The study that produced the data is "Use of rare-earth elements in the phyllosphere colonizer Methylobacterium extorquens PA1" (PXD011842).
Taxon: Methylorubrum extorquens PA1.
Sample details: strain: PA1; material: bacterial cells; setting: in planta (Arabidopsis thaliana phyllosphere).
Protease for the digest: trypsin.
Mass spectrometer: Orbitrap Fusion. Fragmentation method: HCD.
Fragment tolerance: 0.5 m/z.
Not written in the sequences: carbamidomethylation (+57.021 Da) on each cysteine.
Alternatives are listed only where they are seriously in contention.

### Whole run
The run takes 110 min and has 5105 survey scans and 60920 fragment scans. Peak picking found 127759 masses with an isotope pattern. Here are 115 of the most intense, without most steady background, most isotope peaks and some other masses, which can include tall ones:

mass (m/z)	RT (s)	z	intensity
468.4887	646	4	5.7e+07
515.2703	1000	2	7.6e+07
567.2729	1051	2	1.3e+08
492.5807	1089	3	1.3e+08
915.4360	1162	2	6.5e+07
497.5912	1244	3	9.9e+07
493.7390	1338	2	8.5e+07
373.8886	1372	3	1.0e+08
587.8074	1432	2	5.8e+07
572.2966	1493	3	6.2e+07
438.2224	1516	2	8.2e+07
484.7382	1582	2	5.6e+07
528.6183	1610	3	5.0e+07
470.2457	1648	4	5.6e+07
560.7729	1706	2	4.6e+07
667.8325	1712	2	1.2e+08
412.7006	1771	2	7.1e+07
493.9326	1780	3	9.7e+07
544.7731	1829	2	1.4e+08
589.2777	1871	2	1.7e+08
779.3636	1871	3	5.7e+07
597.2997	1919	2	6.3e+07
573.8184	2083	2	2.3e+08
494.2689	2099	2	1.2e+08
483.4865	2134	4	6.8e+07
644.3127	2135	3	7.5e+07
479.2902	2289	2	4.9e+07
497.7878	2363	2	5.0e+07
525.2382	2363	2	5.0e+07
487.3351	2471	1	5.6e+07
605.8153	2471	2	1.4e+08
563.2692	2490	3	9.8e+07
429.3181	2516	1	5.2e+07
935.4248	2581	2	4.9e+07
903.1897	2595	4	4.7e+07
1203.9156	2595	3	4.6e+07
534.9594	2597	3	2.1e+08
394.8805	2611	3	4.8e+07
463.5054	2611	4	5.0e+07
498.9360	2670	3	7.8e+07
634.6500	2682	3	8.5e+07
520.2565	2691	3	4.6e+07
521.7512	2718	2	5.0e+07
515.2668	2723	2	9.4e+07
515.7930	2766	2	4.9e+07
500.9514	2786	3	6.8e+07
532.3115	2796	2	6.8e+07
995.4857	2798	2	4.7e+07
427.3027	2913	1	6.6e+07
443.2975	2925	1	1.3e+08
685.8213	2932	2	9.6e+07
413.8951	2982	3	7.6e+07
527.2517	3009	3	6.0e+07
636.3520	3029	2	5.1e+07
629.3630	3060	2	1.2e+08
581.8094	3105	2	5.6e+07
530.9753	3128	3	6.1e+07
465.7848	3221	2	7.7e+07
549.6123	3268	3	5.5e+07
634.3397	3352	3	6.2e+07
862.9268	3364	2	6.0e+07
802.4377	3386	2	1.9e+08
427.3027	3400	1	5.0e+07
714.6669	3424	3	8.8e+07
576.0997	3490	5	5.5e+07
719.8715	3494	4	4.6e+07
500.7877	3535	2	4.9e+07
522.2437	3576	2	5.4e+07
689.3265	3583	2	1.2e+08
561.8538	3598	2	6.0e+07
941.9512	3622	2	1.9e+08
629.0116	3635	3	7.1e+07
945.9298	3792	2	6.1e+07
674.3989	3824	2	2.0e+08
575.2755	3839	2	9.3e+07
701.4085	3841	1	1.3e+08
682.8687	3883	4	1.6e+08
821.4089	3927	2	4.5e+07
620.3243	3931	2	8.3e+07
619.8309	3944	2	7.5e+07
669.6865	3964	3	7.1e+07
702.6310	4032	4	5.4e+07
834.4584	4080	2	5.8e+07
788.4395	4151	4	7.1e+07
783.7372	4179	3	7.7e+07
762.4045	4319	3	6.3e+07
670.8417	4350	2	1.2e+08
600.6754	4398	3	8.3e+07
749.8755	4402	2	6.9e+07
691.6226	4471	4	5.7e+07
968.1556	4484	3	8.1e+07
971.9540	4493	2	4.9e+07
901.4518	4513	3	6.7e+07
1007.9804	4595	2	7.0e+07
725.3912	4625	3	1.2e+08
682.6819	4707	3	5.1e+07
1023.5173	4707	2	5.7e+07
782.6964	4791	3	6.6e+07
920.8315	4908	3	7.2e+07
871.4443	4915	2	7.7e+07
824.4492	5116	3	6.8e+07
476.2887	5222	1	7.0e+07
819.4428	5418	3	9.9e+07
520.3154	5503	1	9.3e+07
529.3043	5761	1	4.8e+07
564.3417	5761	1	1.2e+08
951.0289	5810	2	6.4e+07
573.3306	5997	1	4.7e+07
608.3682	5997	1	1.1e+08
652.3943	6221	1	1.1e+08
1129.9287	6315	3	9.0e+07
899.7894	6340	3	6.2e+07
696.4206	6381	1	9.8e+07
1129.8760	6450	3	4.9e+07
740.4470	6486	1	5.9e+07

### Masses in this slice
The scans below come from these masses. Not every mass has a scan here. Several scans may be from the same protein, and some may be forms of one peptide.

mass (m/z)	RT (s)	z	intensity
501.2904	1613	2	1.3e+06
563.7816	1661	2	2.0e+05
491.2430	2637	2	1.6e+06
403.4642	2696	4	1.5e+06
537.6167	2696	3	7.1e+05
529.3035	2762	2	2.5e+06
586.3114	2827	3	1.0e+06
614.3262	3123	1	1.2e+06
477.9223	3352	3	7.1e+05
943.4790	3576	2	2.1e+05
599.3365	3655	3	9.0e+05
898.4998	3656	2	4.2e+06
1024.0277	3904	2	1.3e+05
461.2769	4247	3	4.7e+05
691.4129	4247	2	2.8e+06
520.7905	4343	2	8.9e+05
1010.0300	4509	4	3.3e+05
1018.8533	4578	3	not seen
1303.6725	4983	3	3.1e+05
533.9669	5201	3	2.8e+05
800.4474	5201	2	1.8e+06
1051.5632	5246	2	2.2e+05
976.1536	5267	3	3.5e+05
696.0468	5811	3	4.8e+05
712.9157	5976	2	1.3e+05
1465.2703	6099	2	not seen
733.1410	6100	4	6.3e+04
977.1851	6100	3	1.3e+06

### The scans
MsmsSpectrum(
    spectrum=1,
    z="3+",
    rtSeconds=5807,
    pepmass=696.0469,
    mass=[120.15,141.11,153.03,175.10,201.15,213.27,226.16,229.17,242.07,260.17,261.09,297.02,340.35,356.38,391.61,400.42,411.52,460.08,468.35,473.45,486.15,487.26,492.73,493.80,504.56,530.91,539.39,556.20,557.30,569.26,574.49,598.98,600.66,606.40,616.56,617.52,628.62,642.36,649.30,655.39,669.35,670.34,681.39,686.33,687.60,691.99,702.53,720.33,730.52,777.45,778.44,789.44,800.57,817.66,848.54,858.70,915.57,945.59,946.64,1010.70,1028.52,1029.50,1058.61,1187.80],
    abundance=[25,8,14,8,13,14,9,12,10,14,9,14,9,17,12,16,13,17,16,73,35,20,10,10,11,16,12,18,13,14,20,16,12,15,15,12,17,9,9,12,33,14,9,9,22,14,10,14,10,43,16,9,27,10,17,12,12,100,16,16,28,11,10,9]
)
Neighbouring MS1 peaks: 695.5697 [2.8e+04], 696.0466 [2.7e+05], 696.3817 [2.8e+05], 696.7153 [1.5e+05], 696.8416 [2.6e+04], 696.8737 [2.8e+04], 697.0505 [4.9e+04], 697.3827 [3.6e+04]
Annotation:
260.17,y2 +LK
486.15,y4 +PE
649.30,y5 +Y
720.33,y6 +A
777.45,y7 +G
848.54,y8 +A
945.59,y9 +P
473.45,y9^2
1058.61,y10 +L
1187.80,y11 +E
356.38,b5
687.60,b8 +MLS
1028.52,b11 +IVE
655.39,b14^2 +LPA
468.35,y4-H2O
702.53,y6-H2O
669.35,b8-H2O
800.57,b9 or y15^2
670.34,b8-H2O M+1
778.44,y7 M+1
946.64,y9 M+1
1029.50,b11 M+1
Possible identities:
* LGGGAMLSIVELPAGAYPELK: 99%

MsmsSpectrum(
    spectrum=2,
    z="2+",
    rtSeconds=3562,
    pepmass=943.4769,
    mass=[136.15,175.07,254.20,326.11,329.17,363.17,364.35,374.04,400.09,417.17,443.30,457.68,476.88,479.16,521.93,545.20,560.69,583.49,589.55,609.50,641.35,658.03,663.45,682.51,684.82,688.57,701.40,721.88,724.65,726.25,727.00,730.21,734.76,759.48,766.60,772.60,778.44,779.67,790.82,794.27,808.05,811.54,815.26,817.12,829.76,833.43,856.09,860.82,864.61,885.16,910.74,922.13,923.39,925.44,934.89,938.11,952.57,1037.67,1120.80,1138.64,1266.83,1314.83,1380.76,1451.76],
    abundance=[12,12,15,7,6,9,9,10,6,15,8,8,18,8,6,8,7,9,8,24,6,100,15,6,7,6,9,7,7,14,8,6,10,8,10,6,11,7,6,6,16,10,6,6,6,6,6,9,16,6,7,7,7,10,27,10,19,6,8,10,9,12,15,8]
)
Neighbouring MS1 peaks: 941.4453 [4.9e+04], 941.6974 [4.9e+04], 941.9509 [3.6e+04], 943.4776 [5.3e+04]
Annotation:
175.07,y1 +R
663.45,y5
778.44,y6 +D
1037.67,y8 +MK
1138.64,y9 +T
1266.83,y10 +Q
1380.76,y11 +N
1451.76,y12 +A
808.05,y13^2 +Y
864.61,y14^2 +L
254.20,b3-H2O
417.17,b4-H2O or y3
136.15,Y immonium
Possible identities:
* ASLYANQTMKDFVIER: 99%

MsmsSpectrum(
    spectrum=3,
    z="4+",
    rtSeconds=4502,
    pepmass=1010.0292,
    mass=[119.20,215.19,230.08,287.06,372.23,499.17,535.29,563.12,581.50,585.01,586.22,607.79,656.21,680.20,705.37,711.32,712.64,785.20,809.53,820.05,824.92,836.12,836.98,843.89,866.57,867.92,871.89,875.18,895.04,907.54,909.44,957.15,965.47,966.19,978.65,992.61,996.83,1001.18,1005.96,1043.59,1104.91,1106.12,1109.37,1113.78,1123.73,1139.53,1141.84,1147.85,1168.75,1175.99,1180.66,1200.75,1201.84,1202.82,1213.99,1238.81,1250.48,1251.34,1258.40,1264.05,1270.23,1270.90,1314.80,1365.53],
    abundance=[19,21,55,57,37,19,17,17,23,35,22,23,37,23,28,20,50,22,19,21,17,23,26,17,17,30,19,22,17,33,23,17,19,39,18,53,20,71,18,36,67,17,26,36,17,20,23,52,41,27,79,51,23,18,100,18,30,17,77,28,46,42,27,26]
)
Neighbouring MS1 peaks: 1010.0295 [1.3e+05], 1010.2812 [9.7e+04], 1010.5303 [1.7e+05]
Annotation:
1168.75,y12
585.01,y12^2
785.20,y16^2
1043.59,y21^2
1200.75,y25^2
1258.40,y26^2 +D
1314.80,y27^2 +L
1104.91,y33^3
1180.66,y35^3 +VQ
1270.23,y38^3 +GLV
230.08,b2 +TQ
287.06,b3 +G
499.17,b5 +LV
705.37,b13^2
809.53,b8-H2O
965.47,b9-H2O or y19^2
1264.05,b25^2 or y38-H2O^3
Possible identities:
* TQGLVVQTREPVTLDGGAEGVLFTGELTPADGQGTPAARK: 90%

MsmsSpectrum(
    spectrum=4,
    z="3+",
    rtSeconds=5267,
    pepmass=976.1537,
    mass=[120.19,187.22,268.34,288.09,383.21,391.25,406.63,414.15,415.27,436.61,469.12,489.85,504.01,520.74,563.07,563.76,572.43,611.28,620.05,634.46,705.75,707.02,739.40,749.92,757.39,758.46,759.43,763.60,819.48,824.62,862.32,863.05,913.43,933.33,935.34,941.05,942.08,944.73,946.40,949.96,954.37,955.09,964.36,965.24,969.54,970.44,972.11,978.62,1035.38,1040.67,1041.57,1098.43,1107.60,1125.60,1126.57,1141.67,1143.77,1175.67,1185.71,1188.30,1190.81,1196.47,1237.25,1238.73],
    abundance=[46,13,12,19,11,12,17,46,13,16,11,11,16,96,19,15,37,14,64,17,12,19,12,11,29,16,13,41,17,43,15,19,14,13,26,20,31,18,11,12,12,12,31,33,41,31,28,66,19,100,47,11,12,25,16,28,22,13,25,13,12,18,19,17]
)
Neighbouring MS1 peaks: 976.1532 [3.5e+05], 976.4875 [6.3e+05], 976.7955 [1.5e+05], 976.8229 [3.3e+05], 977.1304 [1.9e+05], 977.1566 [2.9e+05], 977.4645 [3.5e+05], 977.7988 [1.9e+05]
Annotation:
414.15,y4
572.43,y6 +GT
757.39,y8 +GQ
1040.67,y11 +PAD
520.74,y11^2
1141.67,y12 +T
969.54,b10
1125.60,b12 +GV
1238.73,b13 +L
620.05,b13^2
942.08,y19-H2O^2
1107.60,b12-H2O
763.60,b16-H2O^2
120.19,F immonium
415.27,y4 M+1
758.46,y8 M+1
970.44,b10 M+1
1041.57,y11 M+1
1126.57,b12 M+1
Possible identities:
* EPVTLDGGAEGVLFTGELTPADGQGTPAAR: 90%

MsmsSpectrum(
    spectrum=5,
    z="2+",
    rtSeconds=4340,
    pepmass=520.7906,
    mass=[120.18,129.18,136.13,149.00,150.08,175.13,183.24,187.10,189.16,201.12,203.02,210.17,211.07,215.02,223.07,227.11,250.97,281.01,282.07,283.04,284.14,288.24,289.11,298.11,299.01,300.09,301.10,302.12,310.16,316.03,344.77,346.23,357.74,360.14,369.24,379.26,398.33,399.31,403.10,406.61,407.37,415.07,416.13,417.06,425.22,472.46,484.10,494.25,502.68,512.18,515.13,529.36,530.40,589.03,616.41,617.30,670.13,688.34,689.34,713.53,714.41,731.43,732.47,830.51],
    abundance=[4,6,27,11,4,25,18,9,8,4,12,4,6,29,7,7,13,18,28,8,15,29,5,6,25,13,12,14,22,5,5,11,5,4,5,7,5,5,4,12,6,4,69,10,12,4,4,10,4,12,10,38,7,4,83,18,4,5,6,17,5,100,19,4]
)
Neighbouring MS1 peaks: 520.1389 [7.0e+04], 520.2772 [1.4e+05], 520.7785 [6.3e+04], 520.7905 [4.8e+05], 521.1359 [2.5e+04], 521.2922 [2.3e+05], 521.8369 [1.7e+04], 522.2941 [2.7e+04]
Annotation:
175.13,y1 +R
288.24,y2 +L
416.13,y3 +Q
529.36,y4 +L
616.41,y5 +S
731.43,y6 +D
830.51,y7 +V
211.07,b2 +(pyro)-QV
310.16,b3 +V
425.22,b4 +D
398.33,y3-H2O
399.31,y3-NH3
494.25,b5-H2O
183.24,a2
417.06,y3 M+1
530.40,y4 M+1
617.30,y5 M+1
732.47,y6 M+1
Possible identities:
* (pyro)-QVVDSLQLR: 99%

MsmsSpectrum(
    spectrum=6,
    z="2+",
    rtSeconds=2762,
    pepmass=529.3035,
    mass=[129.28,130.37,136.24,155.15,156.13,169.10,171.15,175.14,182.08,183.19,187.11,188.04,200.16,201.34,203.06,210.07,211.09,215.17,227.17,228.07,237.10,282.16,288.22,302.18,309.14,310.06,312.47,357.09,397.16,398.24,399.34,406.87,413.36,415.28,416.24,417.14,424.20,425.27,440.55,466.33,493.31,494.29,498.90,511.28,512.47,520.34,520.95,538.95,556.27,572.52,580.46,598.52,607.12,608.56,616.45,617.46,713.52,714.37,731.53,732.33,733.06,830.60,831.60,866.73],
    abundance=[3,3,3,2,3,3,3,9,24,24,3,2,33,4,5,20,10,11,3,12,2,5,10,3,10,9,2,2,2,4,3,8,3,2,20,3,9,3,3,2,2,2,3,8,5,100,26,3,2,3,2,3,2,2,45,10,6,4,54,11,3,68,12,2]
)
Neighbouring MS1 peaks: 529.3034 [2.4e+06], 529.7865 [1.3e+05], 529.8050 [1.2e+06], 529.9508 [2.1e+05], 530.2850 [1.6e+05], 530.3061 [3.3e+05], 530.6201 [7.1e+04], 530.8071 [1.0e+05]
Compared with scan 5, this peptide measures about 17.03 Da heavier. Shared peaks include that scan's y1, y2, y3, y5, y6 and y7. Moved by the same mass: scan 5's b2 to 228.07.
Annotation:
175.14,y1 +R
288.22,y2 +L
416.24,y3 +Q
616.45,y5 +SL
731.53,y6 +D
830.60,y7 +V
228.07,b2 +QV
398.24,y3-H2O
210.07,b2-H2O
309.14,b3-H2O
424.20,b4-H2O
511.28,b5-H2O
200.16,a2
520.34,precursor-H2O^2
417.14,y3 M+1
617.46,y5 M+1
732.33,y6 M+1
831.60,y7 M+1
Possible identities:
* QVVDSLQLR: 99%

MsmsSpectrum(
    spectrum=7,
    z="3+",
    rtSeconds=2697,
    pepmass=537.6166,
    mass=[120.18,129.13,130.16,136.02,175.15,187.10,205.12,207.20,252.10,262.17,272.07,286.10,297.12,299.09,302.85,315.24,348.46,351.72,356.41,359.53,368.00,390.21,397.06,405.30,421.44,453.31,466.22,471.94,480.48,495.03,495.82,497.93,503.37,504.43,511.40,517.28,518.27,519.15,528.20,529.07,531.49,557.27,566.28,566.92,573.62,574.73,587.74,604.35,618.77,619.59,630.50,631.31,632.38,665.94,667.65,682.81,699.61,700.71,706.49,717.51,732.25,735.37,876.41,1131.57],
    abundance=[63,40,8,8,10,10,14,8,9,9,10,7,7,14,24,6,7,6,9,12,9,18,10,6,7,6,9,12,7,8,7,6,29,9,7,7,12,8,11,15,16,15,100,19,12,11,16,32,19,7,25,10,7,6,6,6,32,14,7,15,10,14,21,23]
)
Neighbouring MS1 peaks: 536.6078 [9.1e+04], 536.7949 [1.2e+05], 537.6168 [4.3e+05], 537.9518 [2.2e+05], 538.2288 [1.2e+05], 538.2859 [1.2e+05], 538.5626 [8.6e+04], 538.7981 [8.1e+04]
Annotation:
175.15,y1 +R
390.21,y3 +SK
503.37,y4 +I
604.35,y5 +T
302.85,y5^2
735.37,y6 +M
1131.57,y10
566.28,y10^2
630.50,y11^2 +K
732.25,y13^2 +GF
205.12,b2 +FG
876.41,b8
286.10,y2-NH3
557.27,y10-H2O^2
187.10,b2-H2O
120.18,F immonium
Possible identities:
* FGFKPPSDMTISKR: 99%

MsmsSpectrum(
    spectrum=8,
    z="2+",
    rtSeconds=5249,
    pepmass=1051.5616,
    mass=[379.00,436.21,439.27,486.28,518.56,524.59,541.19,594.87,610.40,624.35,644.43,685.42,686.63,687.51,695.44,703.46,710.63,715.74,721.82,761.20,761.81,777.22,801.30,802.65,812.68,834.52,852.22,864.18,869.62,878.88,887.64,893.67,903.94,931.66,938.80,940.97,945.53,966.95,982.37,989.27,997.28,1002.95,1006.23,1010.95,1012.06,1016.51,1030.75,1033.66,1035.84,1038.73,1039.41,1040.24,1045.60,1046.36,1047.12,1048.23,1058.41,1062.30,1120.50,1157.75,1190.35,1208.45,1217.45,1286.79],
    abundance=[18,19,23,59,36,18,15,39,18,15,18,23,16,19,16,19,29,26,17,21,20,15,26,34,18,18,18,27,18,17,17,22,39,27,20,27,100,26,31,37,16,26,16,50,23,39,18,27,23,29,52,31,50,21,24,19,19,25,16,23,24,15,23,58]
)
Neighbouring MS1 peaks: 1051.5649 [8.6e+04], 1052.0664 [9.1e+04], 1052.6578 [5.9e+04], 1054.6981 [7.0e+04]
Relative to scan 1, the neutral mass is about 15.99 Da heavier. Recurring here: that scan's y4 and y9. Moved by the same mass: scan 1's b8 to 703.46.
Annotation:
486.28,y4
945.53,y9
1286.79,y12 +VEL
703.46,b8
1157.75,b12
685.42,b8-H2O
Possible identities:
* LGGGAM(ox)LSIVELPAGAYPELK: 90%

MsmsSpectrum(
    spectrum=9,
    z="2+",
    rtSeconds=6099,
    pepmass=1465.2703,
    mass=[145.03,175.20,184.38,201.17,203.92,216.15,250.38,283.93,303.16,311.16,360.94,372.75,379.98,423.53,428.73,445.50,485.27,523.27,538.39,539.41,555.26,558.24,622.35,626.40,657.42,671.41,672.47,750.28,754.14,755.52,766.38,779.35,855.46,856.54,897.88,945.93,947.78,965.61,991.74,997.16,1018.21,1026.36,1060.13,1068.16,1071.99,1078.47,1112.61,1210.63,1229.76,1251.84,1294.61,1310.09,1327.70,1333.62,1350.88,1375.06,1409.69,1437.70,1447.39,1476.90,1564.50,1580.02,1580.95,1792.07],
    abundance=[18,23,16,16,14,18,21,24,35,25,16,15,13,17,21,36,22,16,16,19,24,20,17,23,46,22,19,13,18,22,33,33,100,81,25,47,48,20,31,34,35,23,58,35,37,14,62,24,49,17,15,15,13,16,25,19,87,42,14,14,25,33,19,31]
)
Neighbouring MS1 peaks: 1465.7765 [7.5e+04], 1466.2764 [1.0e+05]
Annotation:
175.20,y1 +R
303.16,y2 +Q
657.42,y5 +PQE
855.46,y7 +PT
1210.63,y10 +VQQ
1409.69,y12 +QA
1580.02,y14 +VA
1792.07,y16 +LV
1294.61,y23^2
558.24,b5
671.41,b6 +L
1251.84,b11
1350.88,b12 +V
965.61,y8-H2O
1333.62,b12-NH3
216.15,a2
1580.95,y14 M+1
Possible identities:
* DQVTNLEQPILVVAQAVQQPTPQEQR: 90%

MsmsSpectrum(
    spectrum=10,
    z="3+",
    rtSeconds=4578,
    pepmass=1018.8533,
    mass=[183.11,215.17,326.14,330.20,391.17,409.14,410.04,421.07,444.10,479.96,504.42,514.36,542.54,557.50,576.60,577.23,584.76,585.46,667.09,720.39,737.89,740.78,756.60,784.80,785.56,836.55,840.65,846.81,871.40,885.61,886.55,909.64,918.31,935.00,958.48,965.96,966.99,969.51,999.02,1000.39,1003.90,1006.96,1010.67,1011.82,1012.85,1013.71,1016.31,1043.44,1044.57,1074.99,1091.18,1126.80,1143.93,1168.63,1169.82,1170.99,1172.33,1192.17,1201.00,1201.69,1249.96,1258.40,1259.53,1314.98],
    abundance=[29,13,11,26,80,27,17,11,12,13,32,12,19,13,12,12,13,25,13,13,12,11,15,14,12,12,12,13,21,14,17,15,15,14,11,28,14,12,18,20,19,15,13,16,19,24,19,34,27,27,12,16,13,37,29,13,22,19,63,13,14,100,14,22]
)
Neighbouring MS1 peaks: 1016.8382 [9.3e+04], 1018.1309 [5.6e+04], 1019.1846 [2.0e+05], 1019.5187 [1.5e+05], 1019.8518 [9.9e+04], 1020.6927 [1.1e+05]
Against scan 4, the neutral mass is about 128.10 Da heavier. Recurring here: that scan's b10. Shifted by that mass: scan 4's y4 to 542.54 (y5 here), y8 to 885.61 (y9 here), y11 to 1168.63 (y12 here).
Annotation:
542.54,y5
885.61,y9
1000.39,y10 +D
1168.63,y12 +PA
756.60,y15^2 +ELT
784.80,y16^2 +G
557.50,y17^3 +T
965.96,y19^2 +LF
1043.44,y21^2 +GV
1143.93,y23^2 +AE
1172.33,y24^2 +G
1201.00,y25^2 +G
1258.40,y26^2 +D
1314.98,y27^2 +L
326.14,b3 +EPV
969.51,b10
409.14,b4-H2O
935.00,b19-H2O^2
1169.82,y12 M+1
Possible identities:
* EPVTLDGGAEGVLFTGELTPADGQGTPAARK: 99%

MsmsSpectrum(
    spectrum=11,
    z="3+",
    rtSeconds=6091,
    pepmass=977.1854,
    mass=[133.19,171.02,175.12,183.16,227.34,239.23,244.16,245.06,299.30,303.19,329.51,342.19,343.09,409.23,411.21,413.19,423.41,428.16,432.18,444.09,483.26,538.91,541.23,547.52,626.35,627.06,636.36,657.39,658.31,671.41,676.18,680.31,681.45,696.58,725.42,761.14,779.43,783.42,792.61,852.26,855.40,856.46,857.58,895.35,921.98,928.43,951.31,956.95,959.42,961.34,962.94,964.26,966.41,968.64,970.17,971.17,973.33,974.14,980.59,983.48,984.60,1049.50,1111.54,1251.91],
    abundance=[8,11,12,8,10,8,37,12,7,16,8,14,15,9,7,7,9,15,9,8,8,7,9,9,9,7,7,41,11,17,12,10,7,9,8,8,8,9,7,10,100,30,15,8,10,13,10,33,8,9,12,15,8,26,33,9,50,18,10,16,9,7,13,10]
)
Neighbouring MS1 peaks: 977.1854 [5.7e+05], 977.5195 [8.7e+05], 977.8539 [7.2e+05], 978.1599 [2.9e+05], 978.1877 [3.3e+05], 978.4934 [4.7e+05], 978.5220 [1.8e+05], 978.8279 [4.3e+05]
The same neutral mass as scan 9, at another charge and at about the same time. Recurring here: scan 9's b6, y1, y2, y5 and y7.
Annotation:
175.12,y1 +R
303.19,y2 +Q
432.18,y3 +E
657.39,y5 +PQ
855.40,y7 +PT
983.48,y8 +Q
1111.54,y9 +Q
244.16,b2 +DQ
343.09,b3 +V
444.09,b4 +T
671.41,b6 +NL
928.43,b8 +EQ
725.42,b13^2
761.14,b14^2 +A
966.41,y8-NH3
541.23,b5-NH3
783.42,b7-NH3
658.31,y5 M+1
856.46,y7 M+1
984.60,y8 M+1
Possible identities:
* DQVTNLEQPILVVAQAVQQPTPQEQR: 99%

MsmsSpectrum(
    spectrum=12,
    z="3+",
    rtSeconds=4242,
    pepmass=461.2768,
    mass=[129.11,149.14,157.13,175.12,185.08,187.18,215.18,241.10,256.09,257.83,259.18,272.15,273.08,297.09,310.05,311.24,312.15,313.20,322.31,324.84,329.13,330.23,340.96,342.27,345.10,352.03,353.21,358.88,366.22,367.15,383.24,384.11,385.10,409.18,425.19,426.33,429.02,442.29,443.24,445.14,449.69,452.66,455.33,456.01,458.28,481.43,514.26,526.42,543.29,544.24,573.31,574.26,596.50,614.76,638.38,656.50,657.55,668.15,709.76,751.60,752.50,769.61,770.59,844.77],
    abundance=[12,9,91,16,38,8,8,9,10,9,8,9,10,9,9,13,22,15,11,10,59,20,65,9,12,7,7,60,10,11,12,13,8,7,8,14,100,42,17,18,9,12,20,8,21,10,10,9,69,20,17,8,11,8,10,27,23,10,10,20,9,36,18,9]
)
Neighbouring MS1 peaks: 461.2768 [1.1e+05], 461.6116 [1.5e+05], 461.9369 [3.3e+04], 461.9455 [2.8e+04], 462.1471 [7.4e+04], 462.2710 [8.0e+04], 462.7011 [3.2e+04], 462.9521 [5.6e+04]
Annotation:
175.12,y1 +R
272.15,y2 +P
329.13,y3 +G
442.29,y4 +L
543.29,y5 +T
656.50,y6 +L
769.61,y7 +L
185.08,b2 +AL
256.09,b3 +A
514.26,b6 +GNS
312.15,y3-NH3
638.38,y6-H2O
409.18,b5-H2O
157.13,a2 or y1-H2O
455.33,precursor-H2O^3
443.24,y4 M+1
544.24,y5 M+1
770.59,y7 M+1
Possible identities:
* ALAGNSVLLTLGPR: 99%

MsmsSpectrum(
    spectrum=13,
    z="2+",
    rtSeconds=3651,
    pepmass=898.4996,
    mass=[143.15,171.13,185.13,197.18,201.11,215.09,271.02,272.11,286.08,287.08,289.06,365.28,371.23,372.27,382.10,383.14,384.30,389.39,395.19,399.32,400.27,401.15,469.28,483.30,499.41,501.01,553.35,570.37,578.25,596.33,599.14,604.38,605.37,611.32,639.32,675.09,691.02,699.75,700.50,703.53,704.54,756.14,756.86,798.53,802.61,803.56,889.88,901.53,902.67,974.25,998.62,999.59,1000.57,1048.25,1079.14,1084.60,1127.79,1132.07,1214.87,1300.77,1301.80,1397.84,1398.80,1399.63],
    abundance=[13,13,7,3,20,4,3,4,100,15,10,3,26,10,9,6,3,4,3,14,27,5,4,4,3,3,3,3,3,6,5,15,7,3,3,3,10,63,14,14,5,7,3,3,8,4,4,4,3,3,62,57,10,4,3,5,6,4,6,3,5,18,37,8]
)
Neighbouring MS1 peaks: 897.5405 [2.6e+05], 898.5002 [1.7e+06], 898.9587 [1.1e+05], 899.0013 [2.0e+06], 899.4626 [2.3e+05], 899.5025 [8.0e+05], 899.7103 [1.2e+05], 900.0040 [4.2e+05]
Annotation:
389.39,y3 +TIR
604.38,y5 +SQ
703.53,y6 +V
802.61,y7 +V
901.53,y8 +V
998.62,y9 +P
1300.77,y12 +SSQ
1397.84,y13 +P
699.75,y13^2
756.14,y14^2 +I
171.13,b2 +AV
286.08,b3 +D
399.32,b4 +I
798.53,b8
499.41,y4-H2O
143.15,a2
371.23,a4
605.37,y5 M+1
704.54,y6 M+1
803.56,y7 M+1
Possible identities:
* AVDIPSSQPVVVSQTIR: 99%

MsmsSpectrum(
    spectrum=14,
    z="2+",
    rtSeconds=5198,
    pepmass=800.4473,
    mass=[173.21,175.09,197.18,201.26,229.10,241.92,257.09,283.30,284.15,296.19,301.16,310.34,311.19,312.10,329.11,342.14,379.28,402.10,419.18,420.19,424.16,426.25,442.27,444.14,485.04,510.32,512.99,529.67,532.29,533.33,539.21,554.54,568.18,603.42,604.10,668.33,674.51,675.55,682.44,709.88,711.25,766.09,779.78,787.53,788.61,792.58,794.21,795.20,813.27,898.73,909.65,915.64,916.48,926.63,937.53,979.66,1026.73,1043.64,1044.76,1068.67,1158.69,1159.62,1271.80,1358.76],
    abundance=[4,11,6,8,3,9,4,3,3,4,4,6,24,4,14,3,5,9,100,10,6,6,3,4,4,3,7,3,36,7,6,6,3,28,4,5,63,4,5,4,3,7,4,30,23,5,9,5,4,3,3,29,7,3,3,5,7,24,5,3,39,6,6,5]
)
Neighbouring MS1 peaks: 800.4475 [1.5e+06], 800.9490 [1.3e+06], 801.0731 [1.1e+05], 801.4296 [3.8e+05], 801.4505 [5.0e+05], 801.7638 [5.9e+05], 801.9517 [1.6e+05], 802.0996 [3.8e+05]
Annotation:
175.09,y1 +R
419.18,y3 +PF
532.29,y4 +L
603.42,y5 +A
674.51,y6 +A
787.53,y7 +I
915.64,y8 +Q
1043.64,y9 +Q
1158.69,y10 +D
1271.80,y11 +L
1358.76,y12 +S
241.92,b3 +GAL
329.11,b4 +S
442.27,b5 +L
813.27,b8 +DQQ
926.63,b9 +I
1068.67,b11 +AA
402.10,y3-NH3
1026.73,y9-NH3
311.19,b4-H2O
424.16,b5-H2O
539.21,b6-H2O
668.33,b7-NH3
909.65,b9-NH3
979.66,b10-H2O
301.16,a4
420.19,y3 M+1
533.33,y4 M+1
675.55,y6 M+1
916.48,y8 M+1
1044.76,y9 M+1
1159.62,y10 M+1
Possible identities:
* GALSLDQQIAALPFR: 99%

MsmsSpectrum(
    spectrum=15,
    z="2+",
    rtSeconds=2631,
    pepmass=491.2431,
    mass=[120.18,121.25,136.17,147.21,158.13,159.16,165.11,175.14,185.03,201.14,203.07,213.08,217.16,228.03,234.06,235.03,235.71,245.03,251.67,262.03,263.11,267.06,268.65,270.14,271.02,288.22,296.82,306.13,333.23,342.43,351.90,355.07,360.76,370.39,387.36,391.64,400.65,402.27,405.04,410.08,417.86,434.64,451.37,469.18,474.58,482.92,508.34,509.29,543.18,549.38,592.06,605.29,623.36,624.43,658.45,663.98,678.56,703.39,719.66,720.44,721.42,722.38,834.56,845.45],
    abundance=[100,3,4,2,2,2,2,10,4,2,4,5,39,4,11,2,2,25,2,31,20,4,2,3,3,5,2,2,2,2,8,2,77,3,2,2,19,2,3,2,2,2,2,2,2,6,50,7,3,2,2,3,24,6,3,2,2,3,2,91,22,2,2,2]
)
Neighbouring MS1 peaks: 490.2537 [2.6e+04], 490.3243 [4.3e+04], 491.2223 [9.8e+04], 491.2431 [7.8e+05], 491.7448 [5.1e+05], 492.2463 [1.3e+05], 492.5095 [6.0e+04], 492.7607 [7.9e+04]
Annotation:
175.14,y1 +R
288.22,y2 +I
451.37,y3 +Y
508.34,y4 +G
623.36,y5 +D
720.44,y6 +P
360.76,y6^2
834.56,y7 +N
417.86,y7^2
262.03,b2 +FN
158.13,y1-NH3
270.14,y2-H2O
605.29,y5-H2O
703.39,y6-NH3
245.03,b2-NH3
234.06,a2
136.17,Y immonium
509.29,y4 M+1
624.43,y5 M+1
721.42,y6 M+1
Possible identities:
* FNPDGYIR: 99%

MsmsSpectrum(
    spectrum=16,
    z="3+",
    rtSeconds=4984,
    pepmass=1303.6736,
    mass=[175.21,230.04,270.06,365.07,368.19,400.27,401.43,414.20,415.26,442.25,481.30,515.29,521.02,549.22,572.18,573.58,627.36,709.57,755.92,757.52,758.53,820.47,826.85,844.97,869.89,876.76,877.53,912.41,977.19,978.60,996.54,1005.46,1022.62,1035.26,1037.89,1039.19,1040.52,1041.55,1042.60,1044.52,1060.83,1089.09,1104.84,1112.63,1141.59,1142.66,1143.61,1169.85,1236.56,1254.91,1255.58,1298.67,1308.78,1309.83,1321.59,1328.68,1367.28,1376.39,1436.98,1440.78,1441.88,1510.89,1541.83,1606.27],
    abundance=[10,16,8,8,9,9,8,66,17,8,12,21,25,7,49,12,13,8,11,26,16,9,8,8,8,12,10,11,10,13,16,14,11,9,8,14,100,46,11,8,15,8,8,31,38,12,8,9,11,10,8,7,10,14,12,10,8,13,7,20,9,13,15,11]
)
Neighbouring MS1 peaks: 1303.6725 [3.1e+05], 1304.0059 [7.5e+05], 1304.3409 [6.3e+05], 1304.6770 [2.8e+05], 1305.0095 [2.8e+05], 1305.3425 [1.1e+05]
Compared with scan 3, this peptide measures about 128.09 Da lighter. Recurring here: scan 3's b2. Shifted by that mass, divided by the ion's charge: scan 3's y12 to 1040.52 (y11 here), y12^2 to 521.02 (y11^2 here).
Annotation:
175.21,y1 +R
414.20,y4 +PAA
515.29,y5 +T
572.18,y6 +G
757.52,y8 +GQ
1040.52,y11 +PAD
521.02,y11^2
1141.59,y12 +T
1440.78,y15 +GEL
844.97,y17^2 +FT
1044.52,y21^2
1104.84,y33^3
230.04,b2 +TQ
400.27,b4 +GL
1112.63,b10
1308.78,b12 +PV
876.76,b17^2
1005.46,b20^2 +AEG
1328.68,b26^2
1236.56,y13-H2O
1035.26,y21-H2O^2
270.06,b3-NH3
481.30,b5-H2O
709.57,b7-NH3
1254.91,b25-H2O^2 or y13
1541.83,y16 or y31^2
415.26,y4 M+1
758.53,y8 M+1
1041.55,y11 M+1
1142.66,y12 M+1
1441.88,y15 M+1
Possible identities:
* TQGLVVQTREPVTLDGGAEGVLFTGELTPADGQGTPAAR: 90%

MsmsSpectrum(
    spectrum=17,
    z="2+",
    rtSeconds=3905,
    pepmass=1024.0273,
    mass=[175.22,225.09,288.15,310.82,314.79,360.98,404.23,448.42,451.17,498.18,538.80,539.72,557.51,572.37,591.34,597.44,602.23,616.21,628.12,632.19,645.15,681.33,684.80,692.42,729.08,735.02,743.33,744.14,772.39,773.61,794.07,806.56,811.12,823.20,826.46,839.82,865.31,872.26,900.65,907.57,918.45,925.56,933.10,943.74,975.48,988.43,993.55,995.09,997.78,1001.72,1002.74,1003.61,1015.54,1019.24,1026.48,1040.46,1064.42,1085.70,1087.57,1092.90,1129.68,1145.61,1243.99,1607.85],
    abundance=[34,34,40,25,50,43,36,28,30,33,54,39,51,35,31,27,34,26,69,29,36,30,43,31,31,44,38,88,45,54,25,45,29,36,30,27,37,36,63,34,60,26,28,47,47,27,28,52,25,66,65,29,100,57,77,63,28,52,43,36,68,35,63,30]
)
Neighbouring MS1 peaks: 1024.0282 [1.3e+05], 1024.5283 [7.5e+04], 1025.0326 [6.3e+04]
Annotation:
175.22,y1 +R
404.23,y3 +QT
602.23,y5 +VV
772.39,y7 +GL
900.65,y8 +Q
1001.72,y9 +T
1129.68,y10 +K
918.45,b8
Possible identities:
* (pyro)-QSFTDENLKTQGLVVQTR: 90%

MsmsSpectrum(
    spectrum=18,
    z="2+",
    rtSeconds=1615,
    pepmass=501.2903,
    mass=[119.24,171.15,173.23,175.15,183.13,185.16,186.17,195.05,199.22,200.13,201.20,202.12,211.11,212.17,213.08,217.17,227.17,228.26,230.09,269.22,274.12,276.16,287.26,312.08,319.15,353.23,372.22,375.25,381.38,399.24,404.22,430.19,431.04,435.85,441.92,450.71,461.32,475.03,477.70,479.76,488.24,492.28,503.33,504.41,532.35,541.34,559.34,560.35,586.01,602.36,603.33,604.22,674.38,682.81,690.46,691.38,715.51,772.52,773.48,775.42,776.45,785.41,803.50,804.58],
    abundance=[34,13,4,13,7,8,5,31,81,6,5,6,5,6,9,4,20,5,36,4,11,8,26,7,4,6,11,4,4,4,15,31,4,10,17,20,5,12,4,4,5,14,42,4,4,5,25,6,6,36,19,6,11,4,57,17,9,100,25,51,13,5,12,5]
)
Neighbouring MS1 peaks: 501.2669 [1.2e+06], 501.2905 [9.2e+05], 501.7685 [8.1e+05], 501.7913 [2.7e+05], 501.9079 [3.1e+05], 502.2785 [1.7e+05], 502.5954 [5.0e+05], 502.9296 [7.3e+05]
Compared with scan 17, this peptide measures about 1045.47 Da lighter. The peaks in common include that scan's y1, y3, y5 and y7.
Annotation:
175.15,y1 +R
276.16,y2 +T
404.22,y3 +Q
503.33,y4 +V
602.36,y5 +V
715.51,y6 +L
772.52,y7 +G
450.71,y8^2 +Q
230.09,b2 +TQ
287.26,b3 +G
441.92,y8-H2O^2
212.17,b2-H2O
213.08,b2-NH3
269.22,b3-H2O
202.12,a2
372.22,a4
492.28,precursor-H2O^2
504.41,y4 M+1
773.48,y7 M+1
Possible identities:
* TQGLVVQTR: 99%

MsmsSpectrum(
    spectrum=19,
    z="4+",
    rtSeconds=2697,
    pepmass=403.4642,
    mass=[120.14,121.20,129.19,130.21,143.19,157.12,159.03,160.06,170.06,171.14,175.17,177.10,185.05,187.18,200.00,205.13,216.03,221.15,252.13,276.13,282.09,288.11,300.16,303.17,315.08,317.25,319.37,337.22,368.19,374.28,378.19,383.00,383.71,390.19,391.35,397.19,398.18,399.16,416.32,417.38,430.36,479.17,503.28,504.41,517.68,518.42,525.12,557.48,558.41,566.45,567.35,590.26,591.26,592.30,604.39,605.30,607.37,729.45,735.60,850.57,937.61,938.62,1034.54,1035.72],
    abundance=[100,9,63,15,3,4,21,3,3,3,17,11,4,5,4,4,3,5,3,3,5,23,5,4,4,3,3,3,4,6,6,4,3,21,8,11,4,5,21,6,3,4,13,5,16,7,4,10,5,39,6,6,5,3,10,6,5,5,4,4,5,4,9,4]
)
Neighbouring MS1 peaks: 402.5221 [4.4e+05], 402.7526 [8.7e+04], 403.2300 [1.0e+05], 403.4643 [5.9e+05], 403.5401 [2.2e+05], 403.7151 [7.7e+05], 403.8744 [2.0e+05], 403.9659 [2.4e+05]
The same neutral mass as scan 7, at another charge and at about the same time. Recurring here: that scan's b2, y1, y3, y4, y5 and y10^2.
Annotation:
175.17,y1 +R
390.19,y3 +SK
503.28,y4 +I
252.13,y4^2
604.39,y5 +T
368.19,y6^2 +M
850.57,y7 +D
937.61,y8 +S
1034.54,y9 +P
517.68,y9^2
566.45,y10^2 +P
205.13,b2 +FG
157.12,y1-H2O
557.48,y10-H2O^2
177.10,a2
120.14,F immonium
938.62,y8 M+1
1035.72,y9 M+1
Possible identities:
* FGFKPPSDMTISKR: 99%

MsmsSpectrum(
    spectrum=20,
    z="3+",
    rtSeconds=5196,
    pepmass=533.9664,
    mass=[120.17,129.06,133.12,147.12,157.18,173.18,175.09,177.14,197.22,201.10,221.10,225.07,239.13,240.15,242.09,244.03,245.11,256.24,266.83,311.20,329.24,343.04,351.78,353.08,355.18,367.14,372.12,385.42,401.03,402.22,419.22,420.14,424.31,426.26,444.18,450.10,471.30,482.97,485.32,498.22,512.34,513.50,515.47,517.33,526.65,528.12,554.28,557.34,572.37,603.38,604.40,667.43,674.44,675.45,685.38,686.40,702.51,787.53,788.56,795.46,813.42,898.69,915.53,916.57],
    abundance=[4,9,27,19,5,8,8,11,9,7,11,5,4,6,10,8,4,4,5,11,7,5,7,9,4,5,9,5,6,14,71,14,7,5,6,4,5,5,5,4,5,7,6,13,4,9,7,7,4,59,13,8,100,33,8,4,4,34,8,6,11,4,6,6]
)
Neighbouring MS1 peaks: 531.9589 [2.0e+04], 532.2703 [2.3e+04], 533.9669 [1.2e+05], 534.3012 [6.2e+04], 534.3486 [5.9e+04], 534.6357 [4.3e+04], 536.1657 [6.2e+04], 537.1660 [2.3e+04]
Same neutral mass as scan 14, at another charge and at about the same time. Recurring here: scan 14's b4, b8, y1, y3, y5, y6, y7 and y8.
Annotation:
175.09,y1 +R
419.22,y3 +PF
603.38,y5 +AL
674.44,y6 +A
787.53,y7 +I
915.53,y8 +Q
129.06,b2 +GA
242.09,b3 +L
329.24,b4 +S
557.34,b6 +LD
685.38,b7 +Q
813.42,b8 +Q
402.22,y3-NH3
311.20,b4-H2O
424.31,b5-H2O
667.43,b7-H2O
795.46,b8-H2O
528.12,precursor-H2O^3
120.17,F immonium
420.14,y3 M+1
604.40,y5 M+1
675.45,y6 M+1
686.40,b7 M+1
788.56,y7 M+1
Possible identities:
* GALSLDQQIAALPFR: 99%

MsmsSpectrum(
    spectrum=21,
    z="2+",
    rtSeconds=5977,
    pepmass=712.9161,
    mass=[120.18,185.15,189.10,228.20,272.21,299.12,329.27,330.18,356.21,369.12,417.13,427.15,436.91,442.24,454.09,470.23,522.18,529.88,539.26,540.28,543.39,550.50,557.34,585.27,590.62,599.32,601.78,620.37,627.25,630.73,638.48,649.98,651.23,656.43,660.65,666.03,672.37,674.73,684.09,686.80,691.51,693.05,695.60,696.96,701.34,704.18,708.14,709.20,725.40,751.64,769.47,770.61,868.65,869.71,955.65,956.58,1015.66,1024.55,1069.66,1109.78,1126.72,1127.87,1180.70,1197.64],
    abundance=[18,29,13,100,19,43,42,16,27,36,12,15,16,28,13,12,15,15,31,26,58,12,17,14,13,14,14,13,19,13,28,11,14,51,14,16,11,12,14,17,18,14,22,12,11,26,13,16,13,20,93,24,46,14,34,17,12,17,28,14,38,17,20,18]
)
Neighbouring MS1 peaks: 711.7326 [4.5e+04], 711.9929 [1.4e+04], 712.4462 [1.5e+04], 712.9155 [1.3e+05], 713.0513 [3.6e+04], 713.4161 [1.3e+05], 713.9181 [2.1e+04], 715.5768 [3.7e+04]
Compared with scan 12, the neutral mass is about 43.01 Da heavier. Recurring here: scan 12's y2, y3, y5 and y6. Moved by the same mass: that scan's b2 to 228.20, b3 to 299.12, b6 to 557.34.
Annotation:
272.21,y2 +PR
329.27,y3 +G
543.39,y5 +TL
656.43,y6 +L
868.65,y8 +VL
955.65,y9 +S
1069.66,y10 +N
1126.72,y11 +G
1197.64,y12 +A
228.20,b2 +(carb)-AL
299.12,b3 +A
356.21,b4 +G
470.23,b5 +N
557.34,b6 +S
638.48,y6-H2O
1180.70,y12-NH3
539.26,b6-H2O
442.24,y4 or a5
769.47,y7 or b8
704.18,precursor-H2O^2
869.71,y8 M+1
956.58,y9 M+1
1127.87,y11 M+1
Possible identities:
* (carb)-ALAGNSVLLTLGPR: 85%

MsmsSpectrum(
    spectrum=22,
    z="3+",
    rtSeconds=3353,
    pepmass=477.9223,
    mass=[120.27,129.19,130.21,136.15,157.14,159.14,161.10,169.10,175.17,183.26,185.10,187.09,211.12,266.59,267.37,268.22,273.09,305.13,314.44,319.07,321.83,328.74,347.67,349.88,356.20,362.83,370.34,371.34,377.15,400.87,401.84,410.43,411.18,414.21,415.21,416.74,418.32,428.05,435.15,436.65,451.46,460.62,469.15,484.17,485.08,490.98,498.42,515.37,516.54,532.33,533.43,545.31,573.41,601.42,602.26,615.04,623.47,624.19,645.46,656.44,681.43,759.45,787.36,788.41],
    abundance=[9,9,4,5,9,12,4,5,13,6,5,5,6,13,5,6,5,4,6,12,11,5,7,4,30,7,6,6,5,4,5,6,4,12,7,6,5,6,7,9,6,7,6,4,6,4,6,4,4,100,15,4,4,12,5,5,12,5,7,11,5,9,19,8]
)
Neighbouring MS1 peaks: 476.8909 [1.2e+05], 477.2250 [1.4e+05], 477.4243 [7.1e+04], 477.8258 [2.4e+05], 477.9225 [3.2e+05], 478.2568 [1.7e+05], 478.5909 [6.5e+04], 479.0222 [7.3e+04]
Annotation:
175.17,y1 +R
532.33,y4 +PLF
266.59,y4^2
645.46,y5 +L
623.47,y10^2
187.09,b2 +AD
656.44,b6
328.74,b6^2
787.36,b7 +M
157.14,y1-H2O
305.13,y2-NH3
759.45,y6-NH3
169.10,b2-H2O
159.14,a2
120.27,F immonium
533.43,y4 M+1
788.41,b7 M+1
Possible identities:
* ADQRGQMLPLFR: 99%

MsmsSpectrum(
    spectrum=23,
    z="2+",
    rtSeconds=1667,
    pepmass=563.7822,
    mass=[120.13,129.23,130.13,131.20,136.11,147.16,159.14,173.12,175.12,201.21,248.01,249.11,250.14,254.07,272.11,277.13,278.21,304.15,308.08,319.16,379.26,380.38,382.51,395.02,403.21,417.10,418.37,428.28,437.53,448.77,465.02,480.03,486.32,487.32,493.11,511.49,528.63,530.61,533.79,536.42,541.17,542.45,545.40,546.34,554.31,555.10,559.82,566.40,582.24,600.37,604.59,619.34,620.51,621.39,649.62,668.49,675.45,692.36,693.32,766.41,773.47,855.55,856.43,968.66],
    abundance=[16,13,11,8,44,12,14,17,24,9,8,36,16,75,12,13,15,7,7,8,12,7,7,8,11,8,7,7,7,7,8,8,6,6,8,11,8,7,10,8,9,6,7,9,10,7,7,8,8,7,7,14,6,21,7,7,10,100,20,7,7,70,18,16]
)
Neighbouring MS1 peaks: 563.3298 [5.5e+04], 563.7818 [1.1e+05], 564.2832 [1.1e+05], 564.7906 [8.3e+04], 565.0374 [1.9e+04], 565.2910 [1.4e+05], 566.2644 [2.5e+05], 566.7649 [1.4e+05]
Relative to scan 2, this peptide measures about 759.39 Da lighter. Shifted by that mass, divided by the ion's charge: scan 2's y8 to 278.21 (y2 here), y9 to 379.26 (y3 here), y11 to 621.39 (y5 here), y12 to 692.36 (y6 here), y13^2 to 428.28 (y7^2 here).
Annotation:
147.16,y1 +K
278.21,y2 +M
379.26,y3 +T
621.39,y5 +NQ
692.36,y6 +A
855.55,y7 +Y
428.28,y7^2
968.66,y8 +L
159.14,b2 +AS
272.11,b3 +L
129.23,y1-H2O
254.07,b3-H2O
136.11,Y immonium
693.32,y6 M+1
856.43,y7 M+1
Possible identities:
* ASLYANQTMK: 99%

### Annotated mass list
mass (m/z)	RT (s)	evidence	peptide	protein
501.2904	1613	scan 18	TQGLVVQTR	Uncharacterized protein (A0A2N9ATB1)
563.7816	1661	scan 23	ASLYANQTMK	Uncharacterized protein (A0A2N9ATB1)
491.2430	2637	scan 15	FNPDGYIR	Uncharacterized protein (A0A2N9ATB1)
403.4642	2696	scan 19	FGFKPPSDMTISKR	Uncharacterized protein (A0A2N9ATB1)
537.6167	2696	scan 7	FGFKPPSDMTISKR	Uncharacterized protein (A0A2N9ATB1)
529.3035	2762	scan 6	QVVDSLQLR	Uncharacterized protein (A0A2N9ATB1)
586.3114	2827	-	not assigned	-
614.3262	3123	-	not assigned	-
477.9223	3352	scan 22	ADQRGQMLPLFR	Uncharacterized protein (A0A2N9ATB1)
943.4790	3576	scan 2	ASLYANQTMKDFVIER	Uncharacterized protein (A0A2N9ATB1)
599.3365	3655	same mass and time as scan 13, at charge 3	AVDIPSSQPVVVSQTIR	Uncharacterized protein (A0A2N9ATB1)
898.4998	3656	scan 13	AVDIPSSQPVVVSQTIR	Uncharacterized protein (A0A2N9ATB1)
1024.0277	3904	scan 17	(pyro)-QSFTDENLKTQGLVVQTR	Uncharacterized protein (A0A2N9ATB1)
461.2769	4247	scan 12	ALAGNSVLLTLGPR	Uncharacterized protein (A0A2N9ATB1)
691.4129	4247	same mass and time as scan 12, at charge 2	ALAGNSVLLTLGPR	Uncharacterized protein (A0A2N9ATB1)
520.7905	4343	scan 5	(pyro)-QVVDSLQLR	Uncharacterized protein (A0A2N9ATB1)
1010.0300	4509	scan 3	TQGLVVQTREPVTLDGGAEGVLFTGELTPADGQGTPAARK	Uncharacterized protein (A0A2N9ATB1)
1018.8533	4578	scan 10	EPVTLDGGAEGVLFTGELTPADGQGTPAARK	Uncharacterized protein (A0A2N9ATB1)
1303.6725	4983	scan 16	TQGLVVQTREPVTLDGGAEGVLFTGELTPADGQGTPAAR	Uncharacterized protein (A0A2N9ATB1)
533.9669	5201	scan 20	GALSLDQQIAALPFR	Uncharacterized protein (A0A2N9ATB1)
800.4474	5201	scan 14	GALSLDQQIAALPFR	Uncharacterized protein (A0A2N9ATB1)
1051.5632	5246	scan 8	LGGGAM(ox)LSIVELPAGAYPELK	Uncharacterized protein (A0A2N9ATB1)
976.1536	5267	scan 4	EPVTLDGGAEGVLFTGELTPADGQGTPAAR	Uncharacterized protein (A0A2N9ATB1)
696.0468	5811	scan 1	LGGGAMLSIVELPAGAYPELK	Uncharacterized protein (A0A2N9ATB1)
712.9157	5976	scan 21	(carb)-ALAGNSVLLTLGPR	Uncharacterized protein (A0A2N9ATB1)
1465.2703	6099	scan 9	DQVTNLEQPILVVAQAVQQPTPQEQR	Uncharacterized protein (A0A2N9ATB1)
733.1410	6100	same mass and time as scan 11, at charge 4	DQVTNLEQPILVVAQAVQQPTPQEQR	Uncharacterized protein (A0A2N9ATB1)
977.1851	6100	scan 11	DQVTNLEQPILVVAQAVQQPTPQEQR	Uncharacterized protein (A0A2N9ATB1)

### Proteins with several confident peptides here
- Scans 1, 2, 3, 4, 5, 6, 7, 8, 9, 10, 11, 12, 13, 14, 15, 16, 17, 18, 19, 20, 21, 22 and 23: 17 peptides of Uncharacterized protein (KEC54_11315, A0A2N9ATB1, Methylorubrum extorquens). These scans cover residues 44-57, 64-133, 172-186, 198-237, 243-258, 276-300 and 307-327 of its 327 residues.